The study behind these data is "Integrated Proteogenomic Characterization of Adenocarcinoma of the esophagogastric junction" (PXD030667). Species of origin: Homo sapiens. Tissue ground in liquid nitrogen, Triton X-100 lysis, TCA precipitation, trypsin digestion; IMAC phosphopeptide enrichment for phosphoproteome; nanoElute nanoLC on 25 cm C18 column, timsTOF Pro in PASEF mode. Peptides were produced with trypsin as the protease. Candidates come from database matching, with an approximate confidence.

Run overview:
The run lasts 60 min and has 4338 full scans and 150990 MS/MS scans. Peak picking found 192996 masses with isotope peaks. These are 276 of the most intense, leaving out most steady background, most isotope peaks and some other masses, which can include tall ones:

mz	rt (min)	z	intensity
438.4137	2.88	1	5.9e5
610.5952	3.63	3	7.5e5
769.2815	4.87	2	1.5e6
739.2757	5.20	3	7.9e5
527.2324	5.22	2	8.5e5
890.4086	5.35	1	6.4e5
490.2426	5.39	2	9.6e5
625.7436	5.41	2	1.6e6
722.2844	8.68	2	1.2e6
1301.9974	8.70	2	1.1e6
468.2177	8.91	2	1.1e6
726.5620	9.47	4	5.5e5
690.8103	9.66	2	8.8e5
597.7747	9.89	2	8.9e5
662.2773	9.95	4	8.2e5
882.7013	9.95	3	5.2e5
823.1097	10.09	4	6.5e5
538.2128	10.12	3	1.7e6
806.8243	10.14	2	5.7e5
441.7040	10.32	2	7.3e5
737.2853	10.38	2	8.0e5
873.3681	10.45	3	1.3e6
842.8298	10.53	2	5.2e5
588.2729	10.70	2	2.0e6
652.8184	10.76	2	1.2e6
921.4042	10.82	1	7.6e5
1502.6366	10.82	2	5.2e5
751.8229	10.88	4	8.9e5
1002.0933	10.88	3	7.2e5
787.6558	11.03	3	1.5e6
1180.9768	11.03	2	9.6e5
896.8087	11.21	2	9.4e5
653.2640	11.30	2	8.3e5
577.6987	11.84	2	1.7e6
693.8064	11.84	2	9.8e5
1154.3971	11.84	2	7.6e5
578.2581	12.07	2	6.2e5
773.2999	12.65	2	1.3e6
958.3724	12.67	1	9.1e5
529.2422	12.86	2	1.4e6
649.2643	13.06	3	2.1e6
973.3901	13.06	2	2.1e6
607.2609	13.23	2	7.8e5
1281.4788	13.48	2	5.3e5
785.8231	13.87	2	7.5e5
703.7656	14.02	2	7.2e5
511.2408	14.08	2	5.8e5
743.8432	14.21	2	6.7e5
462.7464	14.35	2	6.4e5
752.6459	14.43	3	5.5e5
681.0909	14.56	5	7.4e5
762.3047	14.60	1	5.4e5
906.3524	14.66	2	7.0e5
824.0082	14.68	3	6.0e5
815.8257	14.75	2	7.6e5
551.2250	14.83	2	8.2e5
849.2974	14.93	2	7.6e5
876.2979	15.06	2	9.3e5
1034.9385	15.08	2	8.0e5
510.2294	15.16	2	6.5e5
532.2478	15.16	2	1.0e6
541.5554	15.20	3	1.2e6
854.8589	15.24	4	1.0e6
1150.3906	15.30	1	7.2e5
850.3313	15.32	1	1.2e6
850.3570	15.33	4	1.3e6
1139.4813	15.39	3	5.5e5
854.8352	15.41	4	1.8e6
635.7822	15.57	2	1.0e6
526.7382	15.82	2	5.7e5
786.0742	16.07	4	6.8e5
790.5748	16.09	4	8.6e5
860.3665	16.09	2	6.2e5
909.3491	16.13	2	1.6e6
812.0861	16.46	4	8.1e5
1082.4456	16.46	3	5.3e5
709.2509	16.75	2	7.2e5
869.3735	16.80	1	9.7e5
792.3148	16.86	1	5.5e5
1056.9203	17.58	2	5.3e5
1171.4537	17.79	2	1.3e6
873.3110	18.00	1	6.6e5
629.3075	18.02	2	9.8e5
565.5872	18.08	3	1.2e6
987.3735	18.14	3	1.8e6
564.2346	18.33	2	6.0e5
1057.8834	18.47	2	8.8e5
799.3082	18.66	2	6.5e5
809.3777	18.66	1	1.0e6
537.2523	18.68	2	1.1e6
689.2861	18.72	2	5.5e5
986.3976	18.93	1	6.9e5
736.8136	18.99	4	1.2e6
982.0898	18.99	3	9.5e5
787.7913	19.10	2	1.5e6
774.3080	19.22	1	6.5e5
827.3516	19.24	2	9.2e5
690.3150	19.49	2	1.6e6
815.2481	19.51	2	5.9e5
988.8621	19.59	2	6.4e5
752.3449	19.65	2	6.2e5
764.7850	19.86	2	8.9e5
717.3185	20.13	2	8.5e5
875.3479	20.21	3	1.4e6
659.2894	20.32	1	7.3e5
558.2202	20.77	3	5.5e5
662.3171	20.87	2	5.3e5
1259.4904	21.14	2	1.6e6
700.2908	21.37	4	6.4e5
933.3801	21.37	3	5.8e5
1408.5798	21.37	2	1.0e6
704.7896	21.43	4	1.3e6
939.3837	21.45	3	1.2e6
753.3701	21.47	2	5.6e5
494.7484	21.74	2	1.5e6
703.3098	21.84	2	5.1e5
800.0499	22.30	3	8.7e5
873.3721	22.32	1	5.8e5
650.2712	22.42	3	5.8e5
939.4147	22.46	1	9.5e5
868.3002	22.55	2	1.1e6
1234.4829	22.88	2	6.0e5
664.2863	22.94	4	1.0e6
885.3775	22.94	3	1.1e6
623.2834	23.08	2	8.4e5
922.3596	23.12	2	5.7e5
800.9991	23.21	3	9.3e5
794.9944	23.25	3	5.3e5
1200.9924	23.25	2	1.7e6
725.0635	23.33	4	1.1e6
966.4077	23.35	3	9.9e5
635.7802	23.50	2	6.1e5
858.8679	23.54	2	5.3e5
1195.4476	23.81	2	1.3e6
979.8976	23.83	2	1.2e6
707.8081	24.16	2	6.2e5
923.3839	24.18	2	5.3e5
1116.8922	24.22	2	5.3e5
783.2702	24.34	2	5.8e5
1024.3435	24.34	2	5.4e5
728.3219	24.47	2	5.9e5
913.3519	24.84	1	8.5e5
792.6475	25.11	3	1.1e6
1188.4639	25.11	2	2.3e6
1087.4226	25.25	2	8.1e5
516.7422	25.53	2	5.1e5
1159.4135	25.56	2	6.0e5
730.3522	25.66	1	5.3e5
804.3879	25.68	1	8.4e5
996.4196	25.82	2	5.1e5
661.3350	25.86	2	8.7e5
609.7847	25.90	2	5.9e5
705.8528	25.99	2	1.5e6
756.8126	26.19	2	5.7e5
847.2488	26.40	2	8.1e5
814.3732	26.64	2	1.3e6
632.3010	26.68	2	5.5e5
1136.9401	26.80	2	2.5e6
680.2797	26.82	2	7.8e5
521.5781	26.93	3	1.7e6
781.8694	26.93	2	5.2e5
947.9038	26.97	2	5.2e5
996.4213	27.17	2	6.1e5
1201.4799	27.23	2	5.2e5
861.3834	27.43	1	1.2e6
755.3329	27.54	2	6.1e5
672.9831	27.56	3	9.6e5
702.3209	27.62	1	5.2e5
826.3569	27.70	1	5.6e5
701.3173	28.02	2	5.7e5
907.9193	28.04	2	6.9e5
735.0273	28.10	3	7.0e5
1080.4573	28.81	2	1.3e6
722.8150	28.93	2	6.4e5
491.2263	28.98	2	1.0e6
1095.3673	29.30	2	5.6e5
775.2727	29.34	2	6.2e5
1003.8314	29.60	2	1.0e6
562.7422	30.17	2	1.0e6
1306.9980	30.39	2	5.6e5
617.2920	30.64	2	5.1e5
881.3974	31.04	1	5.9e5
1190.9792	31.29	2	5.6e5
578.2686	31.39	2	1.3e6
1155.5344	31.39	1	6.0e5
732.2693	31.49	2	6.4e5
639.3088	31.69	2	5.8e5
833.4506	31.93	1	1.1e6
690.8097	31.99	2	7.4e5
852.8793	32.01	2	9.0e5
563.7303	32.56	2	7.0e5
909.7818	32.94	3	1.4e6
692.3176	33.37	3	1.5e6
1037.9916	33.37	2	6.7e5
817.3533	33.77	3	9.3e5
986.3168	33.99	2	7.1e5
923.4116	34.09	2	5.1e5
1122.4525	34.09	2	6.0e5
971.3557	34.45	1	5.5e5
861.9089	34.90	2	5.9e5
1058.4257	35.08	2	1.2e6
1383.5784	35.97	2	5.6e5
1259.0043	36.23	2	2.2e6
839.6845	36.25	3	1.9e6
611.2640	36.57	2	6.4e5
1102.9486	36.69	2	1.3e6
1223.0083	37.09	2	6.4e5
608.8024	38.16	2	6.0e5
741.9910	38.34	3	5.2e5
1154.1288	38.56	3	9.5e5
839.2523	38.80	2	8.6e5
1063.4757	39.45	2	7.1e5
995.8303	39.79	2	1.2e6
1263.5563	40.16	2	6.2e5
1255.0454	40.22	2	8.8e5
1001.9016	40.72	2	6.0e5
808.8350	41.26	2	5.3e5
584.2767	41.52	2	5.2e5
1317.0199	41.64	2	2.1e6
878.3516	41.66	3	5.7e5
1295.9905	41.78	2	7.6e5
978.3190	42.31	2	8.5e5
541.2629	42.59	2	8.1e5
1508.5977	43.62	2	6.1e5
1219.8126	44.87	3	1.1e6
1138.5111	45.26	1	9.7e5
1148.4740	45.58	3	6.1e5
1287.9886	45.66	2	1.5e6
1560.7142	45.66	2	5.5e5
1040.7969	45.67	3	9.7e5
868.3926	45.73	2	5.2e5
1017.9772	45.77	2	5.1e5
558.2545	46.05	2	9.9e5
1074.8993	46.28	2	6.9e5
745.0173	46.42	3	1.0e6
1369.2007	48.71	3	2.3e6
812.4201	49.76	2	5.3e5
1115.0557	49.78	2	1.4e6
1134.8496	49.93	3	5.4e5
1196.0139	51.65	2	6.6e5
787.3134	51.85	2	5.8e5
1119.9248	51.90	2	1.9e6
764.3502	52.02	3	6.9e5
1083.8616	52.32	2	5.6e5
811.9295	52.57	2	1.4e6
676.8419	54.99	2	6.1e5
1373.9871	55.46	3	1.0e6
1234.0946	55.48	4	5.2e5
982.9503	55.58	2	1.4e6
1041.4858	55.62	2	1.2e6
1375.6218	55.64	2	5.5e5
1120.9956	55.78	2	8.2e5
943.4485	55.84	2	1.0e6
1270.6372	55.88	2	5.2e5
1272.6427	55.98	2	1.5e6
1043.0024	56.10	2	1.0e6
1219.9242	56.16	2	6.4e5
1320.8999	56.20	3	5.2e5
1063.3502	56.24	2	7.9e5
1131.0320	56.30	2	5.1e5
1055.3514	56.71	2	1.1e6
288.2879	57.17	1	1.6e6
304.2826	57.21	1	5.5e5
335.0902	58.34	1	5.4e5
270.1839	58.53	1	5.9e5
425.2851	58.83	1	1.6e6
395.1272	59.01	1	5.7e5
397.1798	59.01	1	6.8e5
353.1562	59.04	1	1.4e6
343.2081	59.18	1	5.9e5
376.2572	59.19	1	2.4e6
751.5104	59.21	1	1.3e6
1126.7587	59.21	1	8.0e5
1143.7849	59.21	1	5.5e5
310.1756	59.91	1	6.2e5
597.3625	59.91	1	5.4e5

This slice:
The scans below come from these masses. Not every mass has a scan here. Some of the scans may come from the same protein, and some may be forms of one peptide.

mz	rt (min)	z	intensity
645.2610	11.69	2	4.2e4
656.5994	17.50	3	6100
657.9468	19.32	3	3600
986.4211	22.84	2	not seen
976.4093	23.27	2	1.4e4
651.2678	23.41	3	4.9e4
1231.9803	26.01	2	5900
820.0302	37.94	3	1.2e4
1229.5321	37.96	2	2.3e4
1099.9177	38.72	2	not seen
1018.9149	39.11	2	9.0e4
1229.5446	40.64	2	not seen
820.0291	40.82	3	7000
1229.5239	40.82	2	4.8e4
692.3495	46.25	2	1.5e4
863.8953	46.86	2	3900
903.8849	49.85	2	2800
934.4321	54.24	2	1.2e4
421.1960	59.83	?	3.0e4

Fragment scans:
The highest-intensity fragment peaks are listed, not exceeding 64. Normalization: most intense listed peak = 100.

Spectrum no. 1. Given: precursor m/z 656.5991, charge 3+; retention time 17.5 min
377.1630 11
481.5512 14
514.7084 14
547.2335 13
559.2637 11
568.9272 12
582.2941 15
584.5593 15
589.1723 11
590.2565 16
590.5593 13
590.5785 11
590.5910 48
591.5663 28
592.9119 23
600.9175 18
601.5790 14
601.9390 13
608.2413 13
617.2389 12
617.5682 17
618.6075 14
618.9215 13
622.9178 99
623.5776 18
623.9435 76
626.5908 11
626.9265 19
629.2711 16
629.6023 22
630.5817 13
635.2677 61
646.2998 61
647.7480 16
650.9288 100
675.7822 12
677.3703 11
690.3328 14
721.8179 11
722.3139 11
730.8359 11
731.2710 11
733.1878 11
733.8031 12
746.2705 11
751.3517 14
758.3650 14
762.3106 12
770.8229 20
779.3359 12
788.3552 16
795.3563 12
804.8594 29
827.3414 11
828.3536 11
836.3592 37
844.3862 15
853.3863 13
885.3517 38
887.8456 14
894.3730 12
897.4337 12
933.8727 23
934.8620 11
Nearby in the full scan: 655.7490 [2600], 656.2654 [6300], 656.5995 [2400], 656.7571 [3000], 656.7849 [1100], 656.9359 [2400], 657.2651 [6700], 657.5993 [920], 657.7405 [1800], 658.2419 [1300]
Top hit: TPNDGS[Phospho]YEQHISHM[Oxidation]QK (0.75); TPNDGSYEQHIS[Phospho]HM[Oxidation]QK (0.05)
Source protein: C2 domain-containing protein 5 (C2CD5, Q86YS7)
Peak identities (first sequence): {"y4": 559.2637, "y15+++": 622.9178, "prec-H3PO4+++": 623.9435, "y5-NH3": 629.2711, "prec-CH4SO+++": 635.2677, "y5": 646.2998, "prec-NH3+++": 650.9288, "y12-H3PO4++": 721.8179, "y12-H3PO4++ isotope": 722.3139, "y11-NH3++": 733.8031, "y12-NH3++": 762.3106, "y12++": 770.8229, "y13-H3PO4++": 779.3359, "y14-H3PO4++": 836.3592, "y14++": 885.3517, "y15++": 933.8727}

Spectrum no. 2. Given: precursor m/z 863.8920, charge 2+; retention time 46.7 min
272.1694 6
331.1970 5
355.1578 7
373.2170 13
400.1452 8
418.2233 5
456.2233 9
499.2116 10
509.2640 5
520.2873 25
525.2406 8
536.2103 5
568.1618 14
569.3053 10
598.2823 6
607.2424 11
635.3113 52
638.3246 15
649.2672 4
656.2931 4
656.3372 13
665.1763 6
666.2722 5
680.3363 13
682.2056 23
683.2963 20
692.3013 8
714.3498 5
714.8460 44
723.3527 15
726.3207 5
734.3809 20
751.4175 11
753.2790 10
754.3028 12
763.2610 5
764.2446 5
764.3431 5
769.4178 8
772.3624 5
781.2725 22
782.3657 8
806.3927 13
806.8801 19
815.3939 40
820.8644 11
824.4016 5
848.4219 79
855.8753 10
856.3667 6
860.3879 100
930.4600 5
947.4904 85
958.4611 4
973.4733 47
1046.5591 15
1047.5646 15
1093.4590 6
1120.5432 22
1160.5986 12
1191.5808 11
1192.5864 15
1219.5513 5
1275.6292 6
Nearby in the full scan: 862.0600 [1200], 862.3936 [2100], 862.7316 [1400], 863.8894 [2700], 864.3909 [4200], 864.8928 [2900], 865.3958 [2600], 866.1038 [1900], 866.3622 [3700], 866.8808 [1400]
Top hit: LSS[Phospho]PAAFLPAC[Carbamidomethyl]NSPSK (0.95)
Source protein: C2 domain-containing protein 5 (C2CD5, Q86YS7)
Peak identities: {"y3": 331.1970, "y4": 418.2233, "b6-H3PO4": 509.2640, "b5": 536.2103, "b6": 607.2424, "b7-H3PO4": 656.3372, "y13++": 680.3363, "y6": 692.3013, "y14-H3PO4++": 714.8460, "b8-H3PO4": 769.4178, "y8": 860.3879, "y9": 973.4733, "y10": 1120.5432, "y11": 1191.5808, "y11 isotope": 1192.5864}

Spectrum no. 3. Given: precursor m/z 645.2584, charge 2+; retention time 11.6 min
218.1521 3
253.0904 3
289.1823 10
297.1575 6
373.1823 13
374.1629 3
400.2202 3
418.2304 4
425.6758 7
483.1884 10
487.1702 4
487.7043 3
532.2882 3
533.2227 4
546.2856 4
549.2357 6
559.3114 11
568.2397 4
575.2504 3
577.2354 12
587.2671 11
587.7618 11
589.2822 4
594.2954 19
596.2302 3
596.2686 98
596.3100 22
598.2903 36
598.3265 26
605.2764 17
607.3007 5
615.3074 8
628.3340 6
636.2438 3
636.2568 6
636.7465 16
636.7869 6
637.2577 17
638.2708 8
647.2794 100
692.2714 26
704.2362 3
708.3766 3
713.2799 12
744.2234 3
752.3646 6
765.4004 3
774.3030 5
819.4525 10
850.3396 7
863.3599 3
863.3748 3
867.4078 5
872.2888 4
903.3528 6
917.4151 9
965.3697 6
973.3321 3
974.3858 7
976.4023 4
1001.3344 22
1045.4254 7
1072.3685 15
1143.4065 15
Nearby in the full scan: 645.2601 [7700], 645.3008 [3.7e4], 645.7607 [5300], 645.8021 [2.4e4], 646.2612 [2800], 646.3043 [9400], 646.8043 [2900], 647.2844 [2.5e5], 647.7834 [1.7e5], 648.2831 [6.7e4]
Top hit: [Gln->pyro-Glu]-QNVDHS[Phospho]QEAAK (0.99)
Source protein: Sulfhydryl oxidase 1 (QSOX1, O00391)
Peak identities: {"y2": 218.1521, "DH internal": 253.0904, "y3": 289.1823, "a3": 297.1575, "y4-H2O": 400.2202, "y4": 418.2304, "y7++": 425.6758, "y8++": 483.1884, "b9-H3PO4++": 487.7043, "y5": 546.2856, "a5": 549.2357, "b5": 577.2354, "prec-H3PO4++": 596.2686, "y6-H3PO4": 615.3074, "prec-H2O++": 636.2568, "prec-NH3++": 636.7465, "y6": 713.2799, "b6": 744.2234, "y7-H3PO4": 752.3646, "y7": 850.3396, "b7": 872.2888, "b8-H3PO4": 903.3528, "y8": 965.3697, "a8": 973.3321, "b9-H3PO4": 974.3858, "b8": 1001.3344, "b10-H3PO4": 1045.4254, "b9": 1072.3685, "b10": 1143.4065}

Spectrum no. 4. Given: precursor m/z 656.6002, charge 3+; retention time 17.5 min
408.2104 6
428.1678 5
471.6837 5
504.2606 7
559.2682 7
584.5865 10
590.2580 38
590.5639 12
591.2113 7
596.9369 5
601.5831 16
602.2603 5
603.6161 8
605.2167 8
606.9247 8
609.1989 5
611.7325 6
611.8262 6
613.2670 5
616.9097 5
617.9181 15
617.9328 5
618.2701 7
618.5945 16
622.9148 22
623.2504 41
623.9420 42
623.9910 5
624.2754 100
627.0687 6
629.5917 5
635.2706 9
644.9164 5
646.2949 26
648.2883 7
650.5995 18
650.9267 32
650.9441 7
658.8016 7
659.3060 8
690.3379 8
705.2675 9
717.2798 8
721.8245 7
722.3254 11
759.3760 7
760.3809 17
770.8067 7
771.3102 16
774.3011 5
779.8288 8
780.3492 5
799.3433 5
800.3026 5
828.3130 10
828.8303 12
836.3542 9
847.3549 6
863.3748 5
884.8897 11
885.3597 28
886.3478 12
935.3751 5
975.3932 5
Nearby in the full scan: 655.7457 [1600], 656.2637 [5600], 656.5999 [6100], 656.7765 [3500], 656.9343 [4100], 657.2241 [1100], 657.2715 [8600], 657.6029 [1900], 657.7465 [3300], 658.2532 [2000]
Top hit: TPNDGS[Phospho]YEQHISHM[Oxidation]QK (0.98)
Source protein: C2 domain-containing protein 5 (C2CD5, Q86YS7)
Peak identities: {"b4": 428.1678, "y4": 559.2682, "y14+++": 590.5639, "b10++": 605.2167, "y15+++": 622.9148, "y15+++ isotope": 623.2504, "prec-H3PO4+++": 623.9420, "prec-CH4SO+++": 635.2706, "y5": 646.2949, "prec-H2O+++": 650.5995, "prec-NH3+++": 650.9267, "y10++": 658.8016, "y10++ isotope": 659.3060, "b12++": 705.2675, "b7-H3PO4": 717.2798, "y12-H3PO4++": 721.8245, "y12-H3PO4++ isotope": 722.3254, "y6": 759.3760, "y12++": 770.8067, "y13++": 828.3130, "y14-H3PO4++": 836.3542, "y15-H3PO4++": 884.8897, "y14++": 885.3597}

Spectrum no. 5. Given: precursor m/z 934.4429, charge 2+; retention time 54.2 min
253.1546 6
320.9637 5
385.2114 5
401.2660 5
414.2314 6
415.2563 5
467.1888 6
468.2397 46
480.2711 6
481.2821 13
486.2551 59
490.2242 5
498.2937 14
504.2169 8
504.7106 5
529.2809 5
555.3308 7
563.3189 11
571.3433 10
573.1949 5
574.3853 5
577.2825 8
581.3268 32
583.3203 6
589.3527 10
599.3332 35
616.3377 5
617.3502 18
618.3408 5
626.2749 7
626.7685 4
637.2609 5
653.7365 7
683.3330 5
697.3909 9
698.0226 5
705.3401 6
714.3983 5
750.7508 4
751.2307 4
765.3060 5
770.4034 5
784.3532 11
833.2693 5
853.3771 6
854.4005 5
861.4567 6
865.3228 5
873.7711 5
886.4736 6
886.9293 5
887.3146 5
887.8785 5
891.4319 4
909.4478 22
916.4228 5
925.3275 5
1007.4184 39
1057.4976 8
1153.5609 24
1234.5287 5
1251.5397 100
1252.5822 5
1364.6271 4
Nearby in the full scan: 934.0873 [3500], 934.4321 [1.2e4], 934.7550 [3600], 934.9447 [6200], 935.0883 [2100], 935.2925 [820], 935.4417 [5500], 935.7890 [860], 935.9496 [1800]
Top hit: STLTTLPFPGAEANS[Phospho]PGK (0.60)
Source protein: Macrophage immunometabolism regulator (MACIR, Q96GV9), if the peptide is right
Peak identities: {"b4-H2O": 385.2114, "b5-H2O": 486.2551, "y10++": 504.2169, "y12-H3PO4++": 577.2825, "a6": 589.3527, "b6-H2O": 599.3332, "b6": 617.3502, "y12++": 626.2749, "b7": 714.3983, "y10-H3PO4": 909.4478, "y10": 1007.4184, "y12-H3PO4": 1153.5609, "y12-NH3": 1234.5287, "y12": 1251.5397, "y13": 1364.6271}

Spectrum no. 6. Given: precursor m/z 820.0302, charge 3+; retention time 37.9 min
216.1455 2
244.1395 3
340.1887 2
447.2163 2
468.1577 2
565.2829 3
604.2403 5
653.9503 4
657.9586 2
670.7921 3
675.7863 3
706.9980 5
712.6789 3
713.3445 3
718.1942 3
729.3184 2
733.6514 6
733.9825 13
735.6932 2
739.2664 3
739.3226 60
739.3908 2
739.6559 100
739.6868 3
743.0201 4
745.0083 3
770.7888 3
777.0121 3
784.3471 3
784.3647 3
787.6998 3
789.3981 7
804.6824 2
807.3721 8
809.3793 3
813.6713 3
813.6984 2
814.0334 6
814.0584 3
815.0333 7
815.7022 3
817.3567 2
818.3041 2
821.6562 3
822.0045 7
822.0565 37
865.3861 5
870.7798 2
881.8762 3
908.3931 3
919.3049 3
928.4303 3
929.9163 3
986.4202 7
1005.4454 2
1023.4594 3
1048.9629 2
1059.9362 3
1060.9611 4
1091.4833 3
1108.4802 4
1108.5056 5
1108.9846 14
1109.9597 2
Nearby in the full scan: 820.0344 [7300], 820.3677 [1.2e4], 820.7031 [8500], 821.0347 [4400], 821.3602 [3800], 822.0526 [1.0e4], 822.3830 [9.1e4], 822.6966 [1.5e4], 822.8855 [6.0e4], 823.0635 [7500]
Top hit: EIPFNEDPNPNTHSSGPST[Phospho]PLK (0.20); EIPFNEDPNPNTHSSGPS[Phospho]TPLK (0.15); EIPFNEDPNPNTHSS[Phospho]GPSTPLK (0.15); EIPFNEDPNPNTHS[Phospho]SGPSTPLK (0.10)
Source protein: C2 domain-containing protein 5 (C2CD5, Q86YS7), if the peptide is right
Peak identities (first sequence): {"b3": 340.1887, "y20+++": 739.3226, "y20+++ isotope": 739.6559, "y15++": 807.3721, "prec-H2O+++": 814.0334, "b17-H2O++": 908.3931, "y18++": 986.4202, "y20++": 1108.4802}

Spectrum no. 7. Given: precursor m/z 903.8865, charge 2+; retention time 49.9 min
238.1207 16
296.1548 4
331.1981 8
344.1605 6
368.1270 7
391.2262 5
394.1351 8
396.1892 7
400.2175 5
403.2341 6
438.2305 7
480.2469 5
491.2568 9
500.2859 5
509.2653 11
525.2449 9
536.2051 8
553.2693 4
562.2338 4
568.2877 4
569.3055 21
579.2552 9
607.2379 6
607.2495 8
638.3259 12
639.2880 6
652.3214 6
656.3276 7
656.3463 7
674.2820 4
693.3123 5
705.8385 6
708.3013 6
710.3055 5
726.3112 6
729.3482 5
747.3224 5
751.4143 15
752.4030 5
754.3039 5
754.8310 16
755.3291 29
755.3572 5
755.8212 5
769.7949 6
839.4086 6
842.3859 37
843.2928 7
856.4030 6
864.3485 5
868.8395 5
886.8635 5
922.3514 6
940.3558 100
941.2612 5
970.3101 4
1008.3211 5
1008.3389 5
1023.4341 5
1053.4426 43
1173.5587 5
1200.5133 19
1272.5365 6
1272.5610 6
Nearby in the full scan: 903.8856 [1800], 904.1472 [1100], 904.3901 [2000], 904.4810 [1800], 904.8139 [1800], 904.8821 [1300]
Compared with scan 2, the neutral mass is about 79.99 Da heavier. Recurring here: scan 2's b5, b6 and y3. Shifted by that mass: scan 2's y8 to 940.3558, y9 to 1053.4426, y10 to 1200.5133.
Top hit: LSS[Phospho]PAAFLPAC[Carbamidomethyl]NS[Phospho]PSK (0.85); LSS[Phospho]PAAFLPAC[Carbamidomethyl]NSPS[Phospho]K (0.10)
Source protein: C2 domain-containing protein 5 (C2CD5, Q86YS7)
Peak identities (first sequence): {"y3": 331.1981, "b3": 368.1270, "y4-H3PO4": 400.2175, "AAFL internal": 403.2341, "b5-H3PO4": 438.2305, "PAAFL internal": 500.2859, "b6-H3PO4": 509.2653, "b5": 536.2051, "a6": 579.2552, "b6": 607.2495, "b7-H3PO4": 656.3463, "y6-H3PO4": 674.2820, "b7": 754.3039, "y14-H3PO4++": 754.8310, "y14-H3PO4++ isotope": 755.3291, "y8-H3PO4": 842.3859, "y7": 843.2928, "y8-H2O": 922.3514, "y8": 940.3558, "y9": 1053.4426, "y11-H3PO4": 1173.5587, "y10": 1200.5133}

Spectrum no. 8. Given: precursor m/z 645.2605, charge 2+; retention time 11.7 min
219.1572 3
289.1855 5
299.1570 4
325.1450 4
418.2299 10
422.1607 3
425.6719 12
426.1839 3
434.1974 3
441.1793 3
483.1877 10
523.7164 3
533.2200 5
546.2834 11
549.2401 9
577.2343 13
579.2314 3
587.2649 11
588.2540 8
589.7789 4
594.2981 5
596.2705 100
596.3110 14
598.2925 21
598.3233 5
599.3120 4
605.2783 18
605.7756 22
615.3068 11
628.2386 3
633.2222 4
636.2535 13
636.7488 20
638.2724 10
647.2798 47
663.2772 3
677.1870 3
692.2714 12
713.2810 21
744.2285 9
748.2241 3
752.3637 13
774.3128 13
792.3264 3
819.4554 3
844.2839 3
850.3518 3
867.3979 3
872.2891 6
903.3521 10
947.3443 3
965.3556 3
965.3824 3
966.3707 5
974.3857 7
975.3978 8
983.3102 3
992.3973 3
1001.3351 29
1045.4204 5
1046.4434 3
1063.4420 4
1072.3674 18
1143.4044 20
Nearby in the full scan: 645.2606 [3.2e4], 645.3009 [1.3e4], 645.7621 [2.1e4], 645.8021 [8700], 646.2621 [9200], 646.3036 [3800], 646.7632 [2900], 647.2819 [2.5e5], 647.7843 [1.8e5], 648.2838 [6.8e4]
Same precursor as scan 3 and at about the same time. Shared peaks include scan 3's y3, y4, y5, y6, y7, y7++, y8 and y8++.
Top hit: [Gln->pyro-Glu]-QNVDHS[Phospho]QEAAK (0.99)
Source protein: Sulfhydryl oxidase 1 (QSOX1, O00391)
Peak identities: {"y3": 289.1855, "b3": 325.1450, "y4": 418.2299, "b4-H2O": 422.1607, "y7++": 425.6719, "y8-H3PO4++": 434.1974, "y8++": 483.1877, "y9-H2O++": 523.7164, "y5": 546.2834, "a5": 549.2401, "b5": 577.2343, "prec-H3PO4++": 596.2705, "y6-H3PO4": 615.3068, "prec-H2O++": 636.2535, "prec-NH3++": 636.7488, "y6": 713.2810, "b6": 744.2285, "y7-H3PO4": 752.3637, "b7-H3PO4": 774.3128, "y7": 850.3518, "y8-H3PO4": 867.3979, "b7": 872.2891, "b8-H3PO4": 903.3521, "y8-H2O": 947.3443, "y8": 965.3824, "b9-H3PO4": 974.3857, "b9-H3PO4 isotope": 975.3978, "b8-H2O": 983.3102, "b8": 1001.3351, "b10-H3PO4": 1045.4204, "y9-H2O": 1046.4434, "b9": 1072.3674, "b10": 1143.4044}

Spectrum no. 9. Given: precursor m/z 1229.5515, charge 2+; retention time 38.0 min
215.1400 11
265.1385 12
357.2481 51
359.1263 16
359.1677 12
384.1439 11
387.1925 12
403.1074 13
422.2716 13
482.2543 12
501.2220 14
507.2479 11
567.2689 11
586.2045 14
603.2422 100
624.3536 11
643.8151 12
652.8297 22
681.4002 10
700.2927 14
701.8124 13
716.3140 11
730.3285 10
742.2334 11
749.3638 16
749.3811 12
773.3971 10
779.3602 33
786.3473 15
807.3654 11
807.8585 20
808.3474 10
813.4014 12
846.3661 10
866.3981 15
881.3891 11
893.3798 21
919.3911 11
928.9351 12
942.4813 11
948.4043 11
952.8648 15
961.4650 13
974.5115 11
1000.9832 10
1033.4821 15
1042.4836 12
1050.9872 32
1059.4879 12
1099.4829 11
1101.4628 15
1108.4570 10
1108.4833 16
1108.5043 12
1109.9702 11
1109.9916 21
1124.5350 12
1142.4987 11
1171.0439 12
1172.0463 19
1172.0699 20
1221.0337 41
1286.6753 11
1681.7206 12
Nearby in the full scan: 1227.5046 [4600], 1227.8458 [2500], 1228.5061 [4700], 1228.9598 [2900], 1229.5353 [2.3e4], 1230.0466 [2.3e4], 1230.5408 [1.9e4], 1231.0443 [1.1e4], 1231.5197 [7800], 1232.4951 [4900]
Top hit: EIPFNEDPNPNTHSSGPST[Phospho]PLK (0.65); EIPFNEDPNPNTHSSGPS[Phospho]TPLK (0.20)
Source protein: C2 domain-containing protein 5 (C2CD5, Q86YS7)
Peak identities (first sequence): {"a2": 215.1400, "y3": 357.2481, "PFN internal": 359.1677, "PFNED internal": 603.2422, "y13-H3PO4++": 652.8297, "y7-H3PO4": 681.4002, "PFNEDP internal": 700.2927, "y13++": 701.8124, "b6": 730.3285, "y7": 779.3602, "y15++": 807.3654, "y8": 866.3981, "y20-H3PO4++": 1059.4879, "y20-H2O++": 1099.4829, "y20++": 1108.4833, "prec-NH3++": 1221.0337}

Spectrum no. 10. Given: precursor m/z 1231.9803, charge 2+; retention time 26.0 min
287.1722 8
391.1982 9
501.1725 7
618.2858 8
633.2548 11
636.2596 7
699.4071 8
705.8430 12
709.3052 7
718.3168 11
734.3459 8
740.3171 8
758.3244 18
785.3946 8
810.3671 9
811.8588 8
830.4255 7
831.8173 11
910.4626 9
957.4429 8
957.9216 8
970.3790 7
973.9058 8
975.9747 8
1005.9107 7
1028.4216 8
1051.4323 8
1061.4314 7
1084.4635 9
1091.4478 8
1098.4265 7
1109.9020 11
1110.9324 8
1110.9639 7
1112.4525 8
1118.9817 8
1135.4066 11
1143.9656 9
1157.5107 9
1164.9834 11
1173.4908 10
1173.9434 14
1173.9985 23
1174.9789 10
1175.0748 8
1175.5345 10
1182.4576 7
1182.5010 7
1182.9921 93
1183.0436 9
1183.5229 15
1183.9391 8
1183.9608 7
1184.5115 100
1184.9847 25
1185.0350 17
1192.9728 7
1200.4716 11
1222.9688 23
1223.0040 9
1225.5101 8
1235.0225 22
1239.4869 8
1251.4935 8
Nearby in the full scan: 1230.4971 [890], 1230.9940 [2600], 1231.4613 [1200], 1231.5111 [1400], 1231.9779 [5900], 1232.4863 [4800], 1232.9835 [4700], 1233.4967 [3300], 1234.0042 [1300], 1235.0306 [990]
Top hit: ELDREDKAS[Phospho]DDEMMTPESER (0.45); ELDREDKASDDEMMT[Phospho]PESER (0.10); ELDREDKASDDEMMTPES[Phospho]ER (0.05)
Source protein: Zinc finger and BTB domain-containing protein 18 (ZBTB18, Q99592), if the peptide is right
Peak identities (first sequence): {"y3": 391.1982, "b6-H2O": 740.3171, "b6": 758.3244, "y9-H2O": 1091.4478, "y18++": 1110.9324, "prec-H3PO4++": 1182.9921, "prec-H2O++": 1222.9688, "b10": 1239.4869}

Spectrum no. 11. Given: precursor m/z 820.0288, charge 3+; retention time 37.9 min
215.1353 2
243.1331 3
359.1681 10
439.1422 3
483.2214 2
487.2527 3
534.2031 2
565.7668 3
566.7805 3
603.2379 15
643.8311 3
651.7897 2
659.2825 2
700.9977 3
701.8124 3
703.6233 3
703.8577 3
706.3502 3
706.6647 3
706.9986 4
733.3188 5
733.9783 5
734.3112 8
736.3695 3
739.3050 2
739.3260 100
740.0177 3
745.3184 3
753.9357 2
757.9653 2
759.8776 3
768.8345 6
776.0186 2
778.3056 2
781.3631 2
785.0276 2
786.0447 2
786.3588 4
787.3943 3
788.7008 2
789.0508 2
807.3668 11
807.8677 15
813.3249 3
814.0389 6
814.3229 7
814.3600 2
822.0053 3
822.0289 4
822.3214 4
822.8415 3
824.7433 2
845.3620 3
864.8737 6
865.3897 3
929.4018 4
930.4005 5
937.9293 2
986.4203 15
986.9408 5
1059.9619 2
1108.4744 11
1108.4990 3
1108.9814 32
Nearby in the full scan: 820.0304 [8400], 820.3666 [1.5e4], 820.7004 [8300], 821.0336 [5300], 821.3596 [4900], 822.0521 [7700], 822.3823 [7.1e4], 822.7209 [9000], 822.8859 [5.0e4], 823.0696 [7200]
Top hit: EIPFNEDPNPNTHSSGPST[Phospho]PLK (0.30); EIPFNEDPNPNTHSSGPS[Phospho]TPLK (0.20); EIPFNEDPNPNTHSS[Phospho]GPSTPLK (0.20); EIPFNEDPNPNTHS[Phospho]SGPSTPLK (0.15)
Source protein: C2 domain-containing protein 5 (C2CD5, Q86YS7)
Peak identities (first sequence): {"a2": 215.1353, "b2": 243.1331, "b4": 487.2527, "y13++": 701.8124, "y20+++": 739.3260, "y15++": 807.3668, "y15++ isotope": 807.8677, "prec-H2O+++": 814.0389, "prec-NH3+++": 814.3600, "b7": 845.3620, "y16++": 864.8737, "y17++": 929.4018, "y18++": 986.4203, "y19++": 1059.9619, "y20++": 1108.4744}

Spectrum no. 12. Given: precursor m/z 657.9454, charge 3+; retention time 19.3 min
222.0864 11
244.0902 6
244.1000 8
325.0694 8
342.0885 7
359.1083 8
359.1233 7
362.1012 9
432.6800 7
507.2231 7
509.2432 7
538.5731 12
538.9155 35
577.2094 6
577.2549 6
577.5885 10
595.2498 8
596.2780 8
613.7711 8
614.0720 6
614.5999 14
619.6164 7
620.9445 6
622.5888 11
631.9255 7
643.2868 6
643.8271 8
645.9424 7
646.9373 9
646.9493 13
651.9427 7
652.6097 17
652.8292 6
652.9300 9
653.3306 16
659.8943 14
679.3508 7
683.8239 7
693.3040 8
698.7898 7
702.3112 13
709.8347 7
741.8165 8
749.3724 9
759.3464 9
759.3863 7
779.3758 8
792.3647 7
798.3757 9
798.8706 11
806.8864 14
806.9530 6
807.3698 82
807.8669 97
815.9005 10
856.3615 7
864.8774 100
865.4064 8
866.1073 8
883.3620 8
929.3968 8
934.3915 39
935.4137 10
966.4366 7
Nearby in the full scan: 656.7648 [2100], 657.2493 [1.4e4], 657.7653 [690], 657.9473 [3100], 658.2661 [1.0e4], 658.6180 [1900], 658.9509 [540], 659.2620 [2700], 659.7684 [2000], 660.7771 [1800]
Top hit: NEDPNPNTHSSGPST[Phospho]PLK (0.20); NEDPNPNTHSSGPS[Phospho]TPLK (0.15)
Source protein: C2 domain-containing protein 5 (C2CD5, Q86YS7), if the peptide is right
Peak identities (first sequence): {"b2": 244.0902, "b3-NH3": 342.0885, "b3": 359.1233, "y11++": 596.2780, "prec-H2O+++": 651.9427, "y13-H3PO4++": 652.8292, "y13-NH3++": 693.3040, "y7": 779.3758, "y15-H2O++": 798.3757, "y15-NH3++": 798.8706, "y15++": 807.3698, "y15++ isotope": 807.8669, "y16-H3PO4++": 815.9005, "y16-NH3++": 856.3615, "y16++": 864.8774, "y17++": 929.3968, "y9-H2O": 935.4137}

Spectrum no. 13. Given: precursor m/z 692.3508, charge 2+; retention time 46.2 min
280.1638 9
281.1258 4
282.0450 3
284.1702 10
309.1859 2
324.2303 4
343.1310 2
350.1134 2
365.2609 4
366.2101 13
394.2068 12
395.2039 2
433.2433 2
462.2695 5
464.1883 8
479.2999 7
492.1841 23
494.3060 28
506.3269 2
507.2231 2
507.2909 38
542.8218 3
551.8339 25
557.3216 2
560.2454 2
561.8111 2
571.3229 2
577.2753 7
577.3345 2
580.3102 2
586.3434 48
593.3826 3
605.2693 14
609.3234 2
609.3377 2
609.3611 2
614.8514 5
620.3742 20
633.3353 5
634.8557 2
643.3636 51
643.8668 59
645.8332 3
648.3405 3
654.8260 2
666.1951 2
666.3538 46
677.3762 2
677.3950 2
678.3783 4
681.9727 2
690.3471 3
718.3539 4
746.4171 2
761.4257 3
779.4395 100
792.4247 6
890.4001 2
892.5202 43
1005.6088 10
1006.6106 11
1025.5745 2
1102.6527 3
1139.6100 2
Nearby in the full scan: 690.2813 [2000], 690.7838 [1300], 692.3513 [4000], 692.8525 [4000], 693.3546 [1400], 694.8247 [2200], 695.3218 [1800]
Top hit: GGS[Phospho]PLILGDPLHK (0.99)
Source protein: Dual oxidase maturation factor 2 (DUOXA2, Q1HG44)
Peak identities: {"b4-H3PO4": 281.1258, "b3": 282.0450, "y2": 284.1702, "PLI internal": 324.2303, "b5-H3PO4": 394.2068, "a5": 464.1883, "b5": 492.1841, "y4": 494.3060, "b6-H3PO4": 507.2909, "y10-H2O++": 542.8218, "y10++": 551.8339, "a6": 577.2753, "y11-H3PO4++": 586.3434, "b6": 605.2693, "y5": 609.3377, "PLILGD internal": 609.3611, "y12-H3PO4++": 614.8514, "b7-H3PO4": 620.3742, "prec-H3PO4++": 643.3636, "prec-H3PO4++ isotope": 643.8668, "y6-H2O": 648.3405, "y6": 666.3538, "b8-H3PO4": 677.3950, "b7": 718.3539, "y7-H2O": 761.4257, "y7": 779.4395, "b9-H3PO4": 792.4247, "b9": 890.4001, "y8": 892.5202, "y9": 1005.6088, "y9 isotope": 1006.6106, "y10": 1102.6527, "b12-H3PO4": 1139.6100}

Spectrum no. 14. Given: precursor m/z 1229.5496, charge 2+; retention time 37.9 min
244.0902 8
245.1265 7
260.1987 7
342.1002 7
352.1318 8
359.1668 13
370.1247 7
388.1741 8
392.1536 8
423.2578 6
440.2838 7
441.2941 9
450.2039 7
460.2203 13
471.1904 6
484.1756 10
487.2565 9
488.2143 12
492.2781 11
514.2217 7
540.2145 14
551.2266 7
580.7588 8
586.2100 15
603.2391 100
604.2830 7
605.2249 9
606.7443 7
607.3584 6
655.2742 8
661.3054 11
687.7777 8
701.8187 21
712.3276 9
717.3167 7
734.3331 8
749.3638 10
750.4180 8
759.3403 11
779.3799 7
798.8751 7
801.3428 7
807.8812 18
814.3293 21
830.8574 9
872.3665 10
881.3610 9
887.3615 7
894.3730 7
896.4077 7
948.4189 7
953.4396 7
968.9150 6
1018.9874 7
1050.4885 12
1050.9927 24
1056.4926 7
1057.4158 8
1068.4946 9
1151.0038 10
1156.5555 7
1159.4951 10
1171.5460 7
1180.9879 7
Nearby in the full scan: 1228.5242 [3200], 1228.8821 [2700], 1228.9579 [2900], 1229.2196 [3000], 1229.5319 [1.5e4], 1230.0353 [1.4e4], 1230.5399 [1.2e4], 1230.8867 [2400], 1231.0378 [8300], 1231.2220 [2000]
Top hit: EIPFNEDPNPNTHSSGPST[Phospho]PLK (0.50); EIPFNEDPNPNTHSSGPS[Phospho]TPLK (0.30)
Source protein: C2 domain-containing protein 5 (C2CD5, Q86YS7), if the peptide is right
Peak identities (first sequence): {"y2": 260.1987, "y4-H3PO4": 440.2838, "b4": 487.2565, "y13++": 701.8187, "b6-H2O": 712.3276, "y7": 779.3799, "y15-NH3++": 798.8751, "y9": 953.4396, "b20-H3PO4++": 1050.9927}

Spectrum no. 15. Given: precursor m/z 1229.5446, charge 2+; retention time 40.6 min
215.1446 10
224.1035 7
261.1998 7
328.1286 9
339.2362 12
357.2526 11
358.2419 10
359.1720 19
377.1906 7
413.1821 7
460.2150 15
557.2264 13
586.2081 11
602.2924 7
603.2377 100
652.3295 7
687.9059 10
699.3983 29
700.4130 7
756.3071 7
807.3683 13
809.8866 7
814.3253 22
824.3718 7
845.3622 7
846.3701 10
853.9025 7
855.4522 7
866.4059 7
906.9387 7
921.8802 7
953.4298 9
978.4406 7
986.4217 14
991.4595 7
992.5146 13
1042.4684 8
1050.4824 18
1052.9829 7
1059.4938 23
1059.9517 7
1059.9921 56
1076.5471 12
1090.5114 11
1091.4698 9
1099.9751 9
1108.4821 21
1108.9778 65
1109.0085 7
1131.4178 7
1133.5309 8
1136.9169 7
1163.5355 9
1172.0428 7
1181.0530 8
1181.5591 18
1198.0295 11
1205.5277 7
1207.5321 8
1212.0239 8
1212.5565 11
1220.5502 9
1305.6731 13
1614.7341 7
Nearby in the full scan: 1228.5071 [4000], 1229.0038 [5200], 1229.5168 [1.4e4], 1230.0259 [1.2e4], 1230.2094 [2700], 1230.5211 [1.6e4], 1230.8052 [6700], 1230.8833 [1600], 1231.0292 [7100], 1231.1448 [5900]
Top hit: EIPFNEDPNPNTHSS[Phospho]GPSTPLK (0.65); EIPFNEDPNPNTHS[Phospho]SGPSTPLK (0.15); EIPFNEDPNPNTHSSGPST[Phospho]PLK (0.05)
Source protein: C2 domain-containing protein 5 (C2CD5, Q86YS7)
Peak identities (first sequence): {"y3-H2O": 339.2362, "y3": 357.2526, "PFN internal": 359.1720, "PFNED internal": 603.2377, "y7": 699.3983, "y15++": 807.3683, "b7": 845.3622, "y9-H3PO4": 855.4522, "y8": 866.4059, "y9": 953.4298, "y18++": 986.4217, "y10-H3PO4": 992.5146, "y20-H3PO4++": 1059.4938, "y19++": 1059.9517, "y20-H3PO4++ isotope": 1059.9921, "y10": 1090.5114, "b20++": 1099.9751, "y20++": 1108.4821, "prec-H2O++": 1220.5502}

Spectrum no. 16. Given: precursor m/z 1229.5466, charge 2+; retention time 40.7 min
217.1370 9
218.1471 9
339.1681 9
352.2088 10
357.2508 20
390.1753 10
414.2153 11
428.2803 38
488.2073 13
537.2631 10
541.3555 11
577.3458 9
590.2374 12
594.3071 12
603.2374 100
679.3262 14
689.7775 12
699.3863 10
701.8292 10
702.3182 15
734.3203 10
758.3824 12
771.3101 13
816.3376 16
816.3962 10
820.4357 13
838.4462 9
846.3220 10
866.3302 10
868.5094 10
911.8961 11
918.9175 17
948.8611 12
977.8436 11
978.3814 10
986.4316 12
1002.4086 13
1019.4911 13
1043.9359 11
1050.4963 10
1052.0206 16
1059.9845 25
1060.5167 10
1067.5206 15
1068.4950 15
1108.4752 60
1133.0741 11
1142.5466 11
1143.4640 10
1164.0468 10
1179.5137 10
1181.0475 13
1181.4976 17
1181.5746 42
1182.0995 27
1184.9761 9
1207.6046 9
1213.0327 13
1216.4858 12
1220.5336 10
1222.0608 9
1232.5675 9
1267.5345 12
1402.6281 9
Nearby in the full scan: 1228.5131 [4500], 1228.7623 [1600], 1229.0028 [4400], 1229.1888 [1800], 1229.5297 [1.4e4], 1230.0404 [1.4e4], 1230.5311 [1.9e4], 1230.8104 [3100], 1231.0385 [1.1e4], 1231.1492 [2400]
Top hit: EIPFNEDPNPNTHSSGPST[Phospho]PLK (0.25); EIPFNEDPNPNTHS[Phospho]SGPSTPLK (0.20); EIPFNEDPNPNTHSS[Phospho]GPSTPLK (0.20); EIPFNEDPNPNTHSSGPS[Phospho]TPLK (0.15)
Source protein: C2 domain-containing protein 5 (C2CD5, Q86YS7)
Peak identities (first sequence): {"y3": 357.2508, "y13++": 701.8292, "y15-H3PO4++": 758.3824, "y18++": 986.4316, "y20++": 1108.4752, "y12-H3PO4": 1207.6046, "prec-H2O++": 1220.5336, "b11": 1267.5345, "y13": 1402.6281}

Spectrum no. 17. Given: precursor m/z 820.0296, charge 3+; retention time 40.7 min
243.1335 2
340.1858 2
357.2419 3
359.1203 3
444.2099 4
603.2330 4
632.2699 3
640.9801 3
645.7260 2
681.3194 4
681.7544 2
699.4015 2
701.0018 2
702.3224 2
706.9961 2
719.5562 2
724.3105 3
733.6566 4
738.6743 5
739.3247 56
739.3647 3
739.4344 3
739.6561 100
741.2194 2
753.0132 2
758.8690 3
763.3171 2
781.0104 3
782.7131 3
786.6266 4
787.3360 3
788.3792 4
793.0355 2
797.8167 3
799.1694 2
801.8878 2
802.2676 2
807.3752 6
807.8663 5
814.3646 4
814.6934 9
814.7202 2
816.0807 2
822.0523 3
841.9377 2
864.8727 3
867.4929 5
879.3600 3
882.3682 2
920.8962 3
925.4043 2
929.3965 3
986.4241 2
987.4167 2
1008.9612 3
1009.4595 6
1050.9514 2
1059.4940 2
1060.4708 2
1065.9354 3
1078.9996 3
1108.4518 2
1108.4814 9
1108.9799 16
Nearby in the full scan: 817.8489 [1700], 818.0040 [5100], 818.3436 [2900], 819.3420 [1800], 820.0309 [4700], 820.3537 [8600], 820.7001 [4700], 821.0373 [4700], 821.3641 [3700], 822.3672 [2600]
Top hit: EIPFNEDPNPNTHSS[Phospho]GPSTPLK (0.45); EIPFNEDPNPNTHS[Phospho]SGPSTPLK (0.30); EIPFNEDPNPNT[Phospho]HSSGPSTPLK (0.10)
Source protein: C2 domain-containing protein 5 (C2CD5, Q86YS7)
Peak identities (first sequence): {"b2": 243.1335, "b3": 340.1858, "y7": 699.4015, "y20+++": 739.3247, "y20+++ isotope": 739.6561, "y15++": 807.3752, "prec-NH3+++": 814.3646, "prec-NH3+++ isotope": 814.6934, "y16++": 864.8727, "y17-NH3++": 920.8962, "y17++": 929.3965, "y18++": 986.4241, "y20-H3PO4++": 1059.4940, "y20++": 1108.4814, "y20++ isotope": 1108.9799}

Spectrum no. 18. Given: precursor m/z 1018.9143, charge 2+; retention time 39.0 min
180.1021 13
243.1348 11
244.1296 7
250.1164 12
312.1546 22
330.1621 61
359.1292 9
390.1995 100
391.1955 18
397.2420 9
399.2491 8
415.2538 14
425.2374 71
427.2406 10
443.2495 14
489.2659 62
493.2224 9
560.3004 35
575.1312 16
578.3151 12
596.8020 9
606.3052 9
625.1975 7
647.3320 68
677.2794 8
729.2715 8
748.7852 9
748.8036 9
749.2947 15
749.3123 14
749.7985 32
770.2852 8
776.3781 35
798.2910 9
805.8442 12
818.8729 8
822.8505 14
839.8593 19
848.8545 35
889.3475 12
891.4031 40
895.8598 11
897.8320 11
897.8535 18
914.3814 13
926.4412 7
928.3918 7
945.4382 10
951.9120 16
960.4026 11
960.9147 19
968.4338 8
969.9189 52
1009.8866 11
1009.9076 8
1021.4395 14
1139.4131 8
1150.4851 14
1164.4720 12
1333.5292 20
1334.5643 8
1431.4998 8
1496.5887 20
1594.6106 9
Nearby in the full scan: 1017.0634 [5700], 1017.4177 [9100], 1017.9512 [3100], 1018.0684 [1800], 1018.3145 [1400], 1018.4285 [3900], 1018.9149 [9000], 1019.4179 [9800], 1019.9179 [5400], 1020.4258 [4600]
Top hit: LESLYS[Phospho]DEEDESAVGADK (0.99)
Source protein: Solute carrier family 12 member 4 (SLC12A4, Q9UP95)
Peak identities: {"b2": 243.1348, "y2-H2O": 244.1296, "b3-H2O": 312.1546, "b3": 330.1621, "y4": 390.1995, "a4": 415.2538, "b4-H2O": 425.2374, "b4": 443.2495, "y5": 489.2659, "y6": 560.3004, "a5": 578.3151, "b5": 606.3052, "y7": 647.3320, "y14-H3PO4++": 748.8036, "y8": 776.3781, "y16-H3PO4++": 848.8545, "y16-NH3++": 889.3475, "y9": 891.4031, "y16++": 897.8535, "prec-H3PO4++": 969.9189, "prec-H2O++": 1009.9076, "y13-H3PO4": 1333.5292, "y13": 1431.4998, "y14-H3PO4": 1496.5887, "y14": 1594.6106}

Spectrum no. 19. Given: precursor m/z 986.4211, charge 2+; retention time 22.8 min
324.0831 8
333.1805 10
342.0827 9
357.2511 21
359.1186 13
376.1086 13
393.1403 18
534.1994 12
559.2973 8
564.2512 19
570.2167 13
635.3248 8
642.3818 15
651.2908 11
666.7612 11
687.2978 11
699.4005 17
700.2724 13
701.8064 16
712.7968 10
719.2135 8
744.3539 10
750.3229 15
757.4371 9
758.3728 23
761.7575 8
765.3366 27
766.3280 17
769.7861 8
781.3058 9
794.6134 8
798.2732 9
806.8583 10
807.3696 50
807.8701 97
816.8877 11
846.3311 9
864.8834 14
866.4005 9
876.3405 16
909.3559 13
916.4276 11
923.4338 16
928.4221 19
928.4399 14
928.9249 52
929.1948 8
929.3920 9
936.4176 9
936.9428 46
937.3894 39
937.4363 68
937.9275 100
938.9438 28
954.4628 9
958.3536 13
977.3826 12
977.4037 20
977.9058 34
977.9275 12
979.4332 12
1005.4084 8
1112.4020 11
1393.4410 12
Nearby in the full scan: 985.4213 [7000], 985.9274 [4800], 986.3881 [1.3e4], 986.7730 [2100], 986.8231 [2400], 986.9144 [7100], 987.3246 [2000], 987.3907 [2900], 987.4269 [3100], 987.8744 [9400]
Top hit: NEDPNPNTHSS[Phospho]GPSTPLK (0.70); NEDPNPNTHS[Phospho]SGPSTPLK (0.25)
Source protein: C2 domain-containing protein 5 (C2CD5, Q86YS7)
Peak identities (first sequence): {"y3": 357.2511, "b3": 359.1186, "b5": 570.2167, "y6": 642.3818, "y7": 699.4005, "y14-NH3++": 750.3229, "y15-H3PO4++": 758.3728, "b7": 781.3058, "y15++": 807.3696, "y15++ isotope": 807.8701, "y16++": 864.8834, "y8": 866.4005, "y17++": 929.3920, "y9-NH3": 936.4176, "prec-H3PO4++": 937.4363, "prec-H2O++": 977.4037, "prec-NH3++": 977.9058}

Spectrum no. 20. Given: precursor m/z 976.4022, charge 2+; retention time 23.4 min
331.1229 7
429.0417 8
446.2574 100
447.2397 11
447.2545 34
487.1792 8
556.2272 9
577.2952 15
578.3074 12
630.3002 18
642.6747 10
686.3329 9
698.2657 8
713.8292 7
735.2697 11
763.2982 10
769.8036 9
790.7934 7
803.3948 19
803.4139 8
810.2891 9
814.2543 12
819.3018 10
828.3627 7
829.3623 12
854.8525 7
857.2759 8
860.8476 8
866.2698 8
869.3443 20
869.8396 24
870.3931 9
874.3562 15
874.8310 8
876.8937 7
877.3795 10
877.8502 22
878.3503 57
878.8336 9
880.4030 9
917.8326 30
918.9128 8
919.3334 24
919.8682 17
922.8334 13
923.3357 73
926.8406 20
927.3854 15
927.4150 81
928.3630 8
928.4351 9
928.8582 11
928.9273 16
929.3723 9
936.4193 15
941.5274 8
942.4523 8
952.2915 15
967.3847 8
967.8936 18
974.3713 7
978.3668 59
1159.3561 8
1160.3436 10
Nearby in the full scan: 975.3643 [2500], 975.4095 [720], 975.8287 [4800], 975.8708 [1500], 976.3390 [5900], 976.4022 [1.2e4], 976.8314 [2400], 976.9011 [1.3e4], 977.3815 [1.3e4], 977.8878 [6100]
Top hit: TPNDGS[Phospho]YEQHISHMQK (0.65); TPNDGSYEQHIS[Phospho]HMQK (0.20)
Source protein: C2 domain-containing protein 5 (C2CD5, Q86YS7)
Peak identities (first sequence): {"b10-H3PO4++": 556.2272, "y5": 630.3002, "y12-H3PO4++": 713.8292, "y14-H3PO4++": 828.3627, "y15-H3PO4++": 876.8937, "prec-H3PO4++": 927.4150, "prec-H2O++": 967.3847, "prec-NH3++": 967.8936, "b9-H3PO4": 974.3713}

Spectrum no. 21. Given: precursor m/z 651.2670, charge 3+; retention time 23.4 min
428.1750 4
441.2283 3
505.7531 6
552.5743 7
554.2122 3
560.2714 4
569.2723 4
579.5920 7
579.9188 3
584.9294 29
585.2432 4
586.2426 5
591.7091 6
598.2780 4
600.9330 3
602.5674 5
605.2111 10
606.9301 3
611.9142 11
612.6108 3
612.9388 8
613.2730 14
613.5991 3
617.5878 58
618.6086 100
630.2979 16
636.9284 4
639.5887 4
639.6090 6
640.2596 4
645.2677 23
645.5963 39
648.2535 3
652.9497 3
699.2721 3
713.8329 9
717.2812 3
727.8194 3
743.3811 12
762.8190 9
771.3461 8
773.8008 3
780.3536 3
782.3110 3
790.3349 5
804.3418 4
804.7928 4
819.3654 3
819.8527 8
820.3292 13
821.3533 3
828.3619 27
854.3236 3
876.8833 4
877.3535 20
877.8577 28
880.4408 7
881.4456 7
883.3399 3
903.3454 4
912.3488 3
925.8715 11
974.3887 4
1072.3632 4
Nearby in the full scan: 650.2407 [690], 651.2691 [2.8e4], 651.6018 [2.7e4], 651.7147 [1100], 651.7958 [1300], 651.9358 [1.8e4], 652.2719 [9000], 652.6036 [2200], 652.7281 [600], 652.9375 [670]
Compared with scan 4, the neutral mass is about 16.00 Da lighter. Shared peaks include scan 4's b4 and b10++. Shifted by that mass, divided by the ion's charge: scan 4's y5 to 630.2979, y6 to 743.3811, y12++ to 762.8190, y13++ to 820.3292, y14++ to 877.3535.
Top hit: TPNDGS[Phospho]YEQHISHMQK (0.99)
Source protein: C2 domain-containing protein 5 (C2CD5, Q86YS7)
Peak identities: {"b4": 428.1750, "b6-H3PO4": 554.2122, "y9-H2O++": 560.2714, "y9++": 569.2723, "b10++": 605.2111, "y5-NH3": 613.2730, "y15+++": 617.5878, "prec-H3PO4+++": 618.6086, "y5": 630.2979, "prec-H2O+++": 645.2677, "prec-NH3+++": 645.5963, "y12-H3PO4++": 713.8329, "b7-H3PO4": 717.2812, "y6": 743.3811, "y12++": 762.8190, "y13-H3PO4++": 771.3461, "b13++": 773.8008, "b14-H3PO4++": 790.3349, "y13++": 820.3292, "y14-H3PO4++": 828.3619, "y15-H3PO4++": 876.8833, "y14++": 877.3535, "y14++ isotope": 877.8577, "y7": 880.4408, "y7 isotope": 881.4456, "b15++": 903.3454, "y15++": 925.8715, "b9-H3PO4": 974.3887, "b9": 1072.3632}

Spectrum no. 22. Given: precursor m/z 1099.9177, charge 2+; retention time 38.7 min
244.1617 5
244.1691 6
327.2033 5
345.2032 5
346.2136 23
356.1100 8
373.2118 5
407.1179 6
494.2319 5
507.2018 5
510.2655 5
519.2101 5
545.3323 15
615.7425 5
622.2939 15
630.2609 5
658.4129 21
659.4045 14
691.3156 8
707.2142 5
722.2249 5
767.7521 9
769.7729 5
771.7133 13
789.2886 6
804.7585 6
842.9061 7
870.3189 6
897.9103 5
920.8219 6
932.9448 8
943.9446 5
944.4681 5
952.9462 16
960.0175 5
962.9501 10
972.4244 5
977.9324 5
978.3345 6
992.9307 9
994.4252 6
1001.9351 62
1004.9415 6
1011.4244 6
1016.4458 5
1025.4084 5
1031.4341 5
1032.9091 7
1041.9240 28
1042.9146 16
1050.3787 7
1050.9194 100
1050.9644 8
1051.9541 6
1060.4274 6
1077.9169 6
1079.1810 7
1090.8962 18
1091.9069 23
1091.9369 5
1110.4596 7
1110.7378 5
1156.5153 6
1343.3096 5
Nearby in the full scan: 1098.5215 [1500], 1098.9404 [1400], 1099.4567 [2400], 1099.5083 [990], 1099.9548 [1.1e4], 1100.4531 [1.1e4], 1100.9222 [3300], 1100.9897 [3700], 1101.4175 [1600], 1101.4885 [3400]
Top hit: SYSRQS[Phospho]SS[Phospho]S[Phospho]DTDLSLTPK (0.25); SYSRQS[Phospho]S[Phospho]SS[Phospho]DTDLSLTPK (0.15); SYSRQS[Phospho]SS[Phospho]SDT[Phospho]DLSLTPK (0.10); SYSRQS[Phospho]S[Phospho]SSDT[Phospho]DLSLTPK (0.10)
Source protein: C2 domain-containing protein 5 (C2CD5, Q86YS7), if the peptide is right
Peak identities (first sequence): {"y2": 244.1691, "y3-H2O": 327.2033, "b4": 494.2319, "y5": 545.3323, "b5": 622.2939, "y6": 658.4129, "b6-H3PO4": 691.3156, "b12-H3PO4++": 722.2249, "b6": 789.2886, "b16++": 978.3345, "prec-H3PO4++": 1050.9194, "prec-H2O++": 1090.8962, "y10": 1156.5153}

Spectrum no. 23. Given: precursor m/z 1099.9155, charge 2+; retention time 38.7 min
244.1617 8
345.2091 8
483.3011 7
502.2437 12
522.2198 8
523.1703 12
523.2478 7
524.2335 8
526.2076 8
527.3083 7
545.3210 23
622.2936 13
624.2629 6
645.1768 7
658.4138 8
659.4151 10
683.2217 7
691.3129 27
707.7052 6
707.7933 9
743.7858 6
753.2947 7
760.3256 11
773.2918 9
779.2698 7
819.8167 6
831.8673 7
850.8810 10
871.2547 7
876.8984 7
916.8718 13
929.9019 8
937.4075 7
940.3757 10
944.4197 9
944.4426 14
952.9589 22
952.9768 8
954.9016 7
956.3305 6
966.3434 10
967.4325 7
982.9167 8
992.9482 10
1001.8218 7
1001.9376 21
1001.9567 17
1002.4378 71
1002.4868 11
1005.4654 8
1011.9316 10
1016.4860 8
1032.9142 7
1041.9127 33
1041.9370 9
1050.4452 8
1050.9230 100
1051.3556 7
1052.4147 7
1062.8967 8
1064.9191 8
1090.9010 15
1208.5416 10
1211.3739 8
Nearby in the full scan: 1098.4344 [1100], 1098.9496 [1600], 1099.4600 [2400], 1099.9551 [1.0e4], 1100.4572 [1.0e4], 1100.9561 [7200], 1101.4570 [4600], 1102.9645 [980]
Top hit: no peptide assigned

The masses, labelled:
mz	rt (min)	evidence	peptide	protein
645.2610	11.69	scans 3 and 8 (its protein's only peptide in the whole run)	[Gln->pyro-Glu]-QNVDHS[Phospho]QEAAK	QSOX1 (rests on one peptide)
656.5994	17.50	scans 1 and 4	TPNDGS[Phospho]YEQHISHM[Oxidation]QK	C2CD5
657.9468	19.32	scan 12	NEDPNPNTHSSGPST[Phospho]PLK (only a guess)	C2CD5, if the peptide is right
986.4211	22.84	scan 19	NEDPNPNTHSS[Phospho]GPSTPLK (site uncertain)	C2CD5
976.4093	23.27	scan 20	TPNDGS[Phospho]YEQHISHMQK (site uncertain)	C2CD5
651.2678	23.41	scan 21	TPNDGS[Phospho]YEQHISHMQK	C2CD5
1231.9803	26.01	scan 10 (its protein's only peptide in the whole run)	ELDREDKAS[Phospho]DDEMMTPESER (only a guess)	ZBTB18, if the peptide is right (rests on one peptide)
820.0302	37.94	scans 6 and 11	EIPFNEDPNPNTHSSGPST[Phospho]PLK (site uncertain)	C2CD5
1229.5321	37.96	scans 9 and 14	EIPFNEDPNPNTHSSGPST[Phospho]PLK (site uncertain)	C2CD5
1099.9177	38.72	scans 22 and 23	SYSRQS[Phospho]SS[Phospho]S[Phospho]DTDLSLTPK (only a guess)	C2CD5, if the peptide is right
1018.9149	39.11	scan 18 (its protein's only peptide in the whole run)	LESLYS[Phospho]DEEDESAVGADK	SLC12A4 (rests on one peptide)
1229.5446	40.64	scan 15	EIPFNEDPNPNTHSS[Phospho]GPSTPLK (site uncertain)	C2CD5
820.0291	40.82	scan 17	EIPFNEDPNPNTHSS[Phospho]GPSTPLK (site uncertain)	C2CD5
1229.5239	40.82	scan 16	EIPFNEDPNPNTHSSGPST[Phospho]PLK (site uncertain)	C2CD5
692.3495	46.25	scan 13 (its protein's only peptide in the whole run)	GGS[Phospho]PLILGDPLHK	DUOXA2 (rests on one peptide)
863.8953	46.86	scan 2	LSS[Phospho]PAAFLPAC[Carbamidomethyl]NSPSK	C2CD5
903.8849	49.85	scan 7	LSS[Phospho]PAAFLPAC[Carbamidomethyl]NS[Phospho]PSK (site uncertain)	C2CD5
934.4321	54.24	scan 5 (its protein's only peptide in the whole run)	STLTTLPFPGAEANS[Phospho]PGK (uncertain)	MACIR, if the peptide is right (rests on one peptide)
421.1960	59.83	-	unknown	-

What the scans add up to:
- Scans 1, 2, 4, 7, 9, 11, 15, 16, 17, 19, 20 and 21: 4 peptides of C2 domain-containing protein 5 (C2CD5, Q86YS7). These scans cover residues 248-263, 267-288 and 601-616 of its 1000 residues. Scans 6, 12, 14 and 22 may belong here too.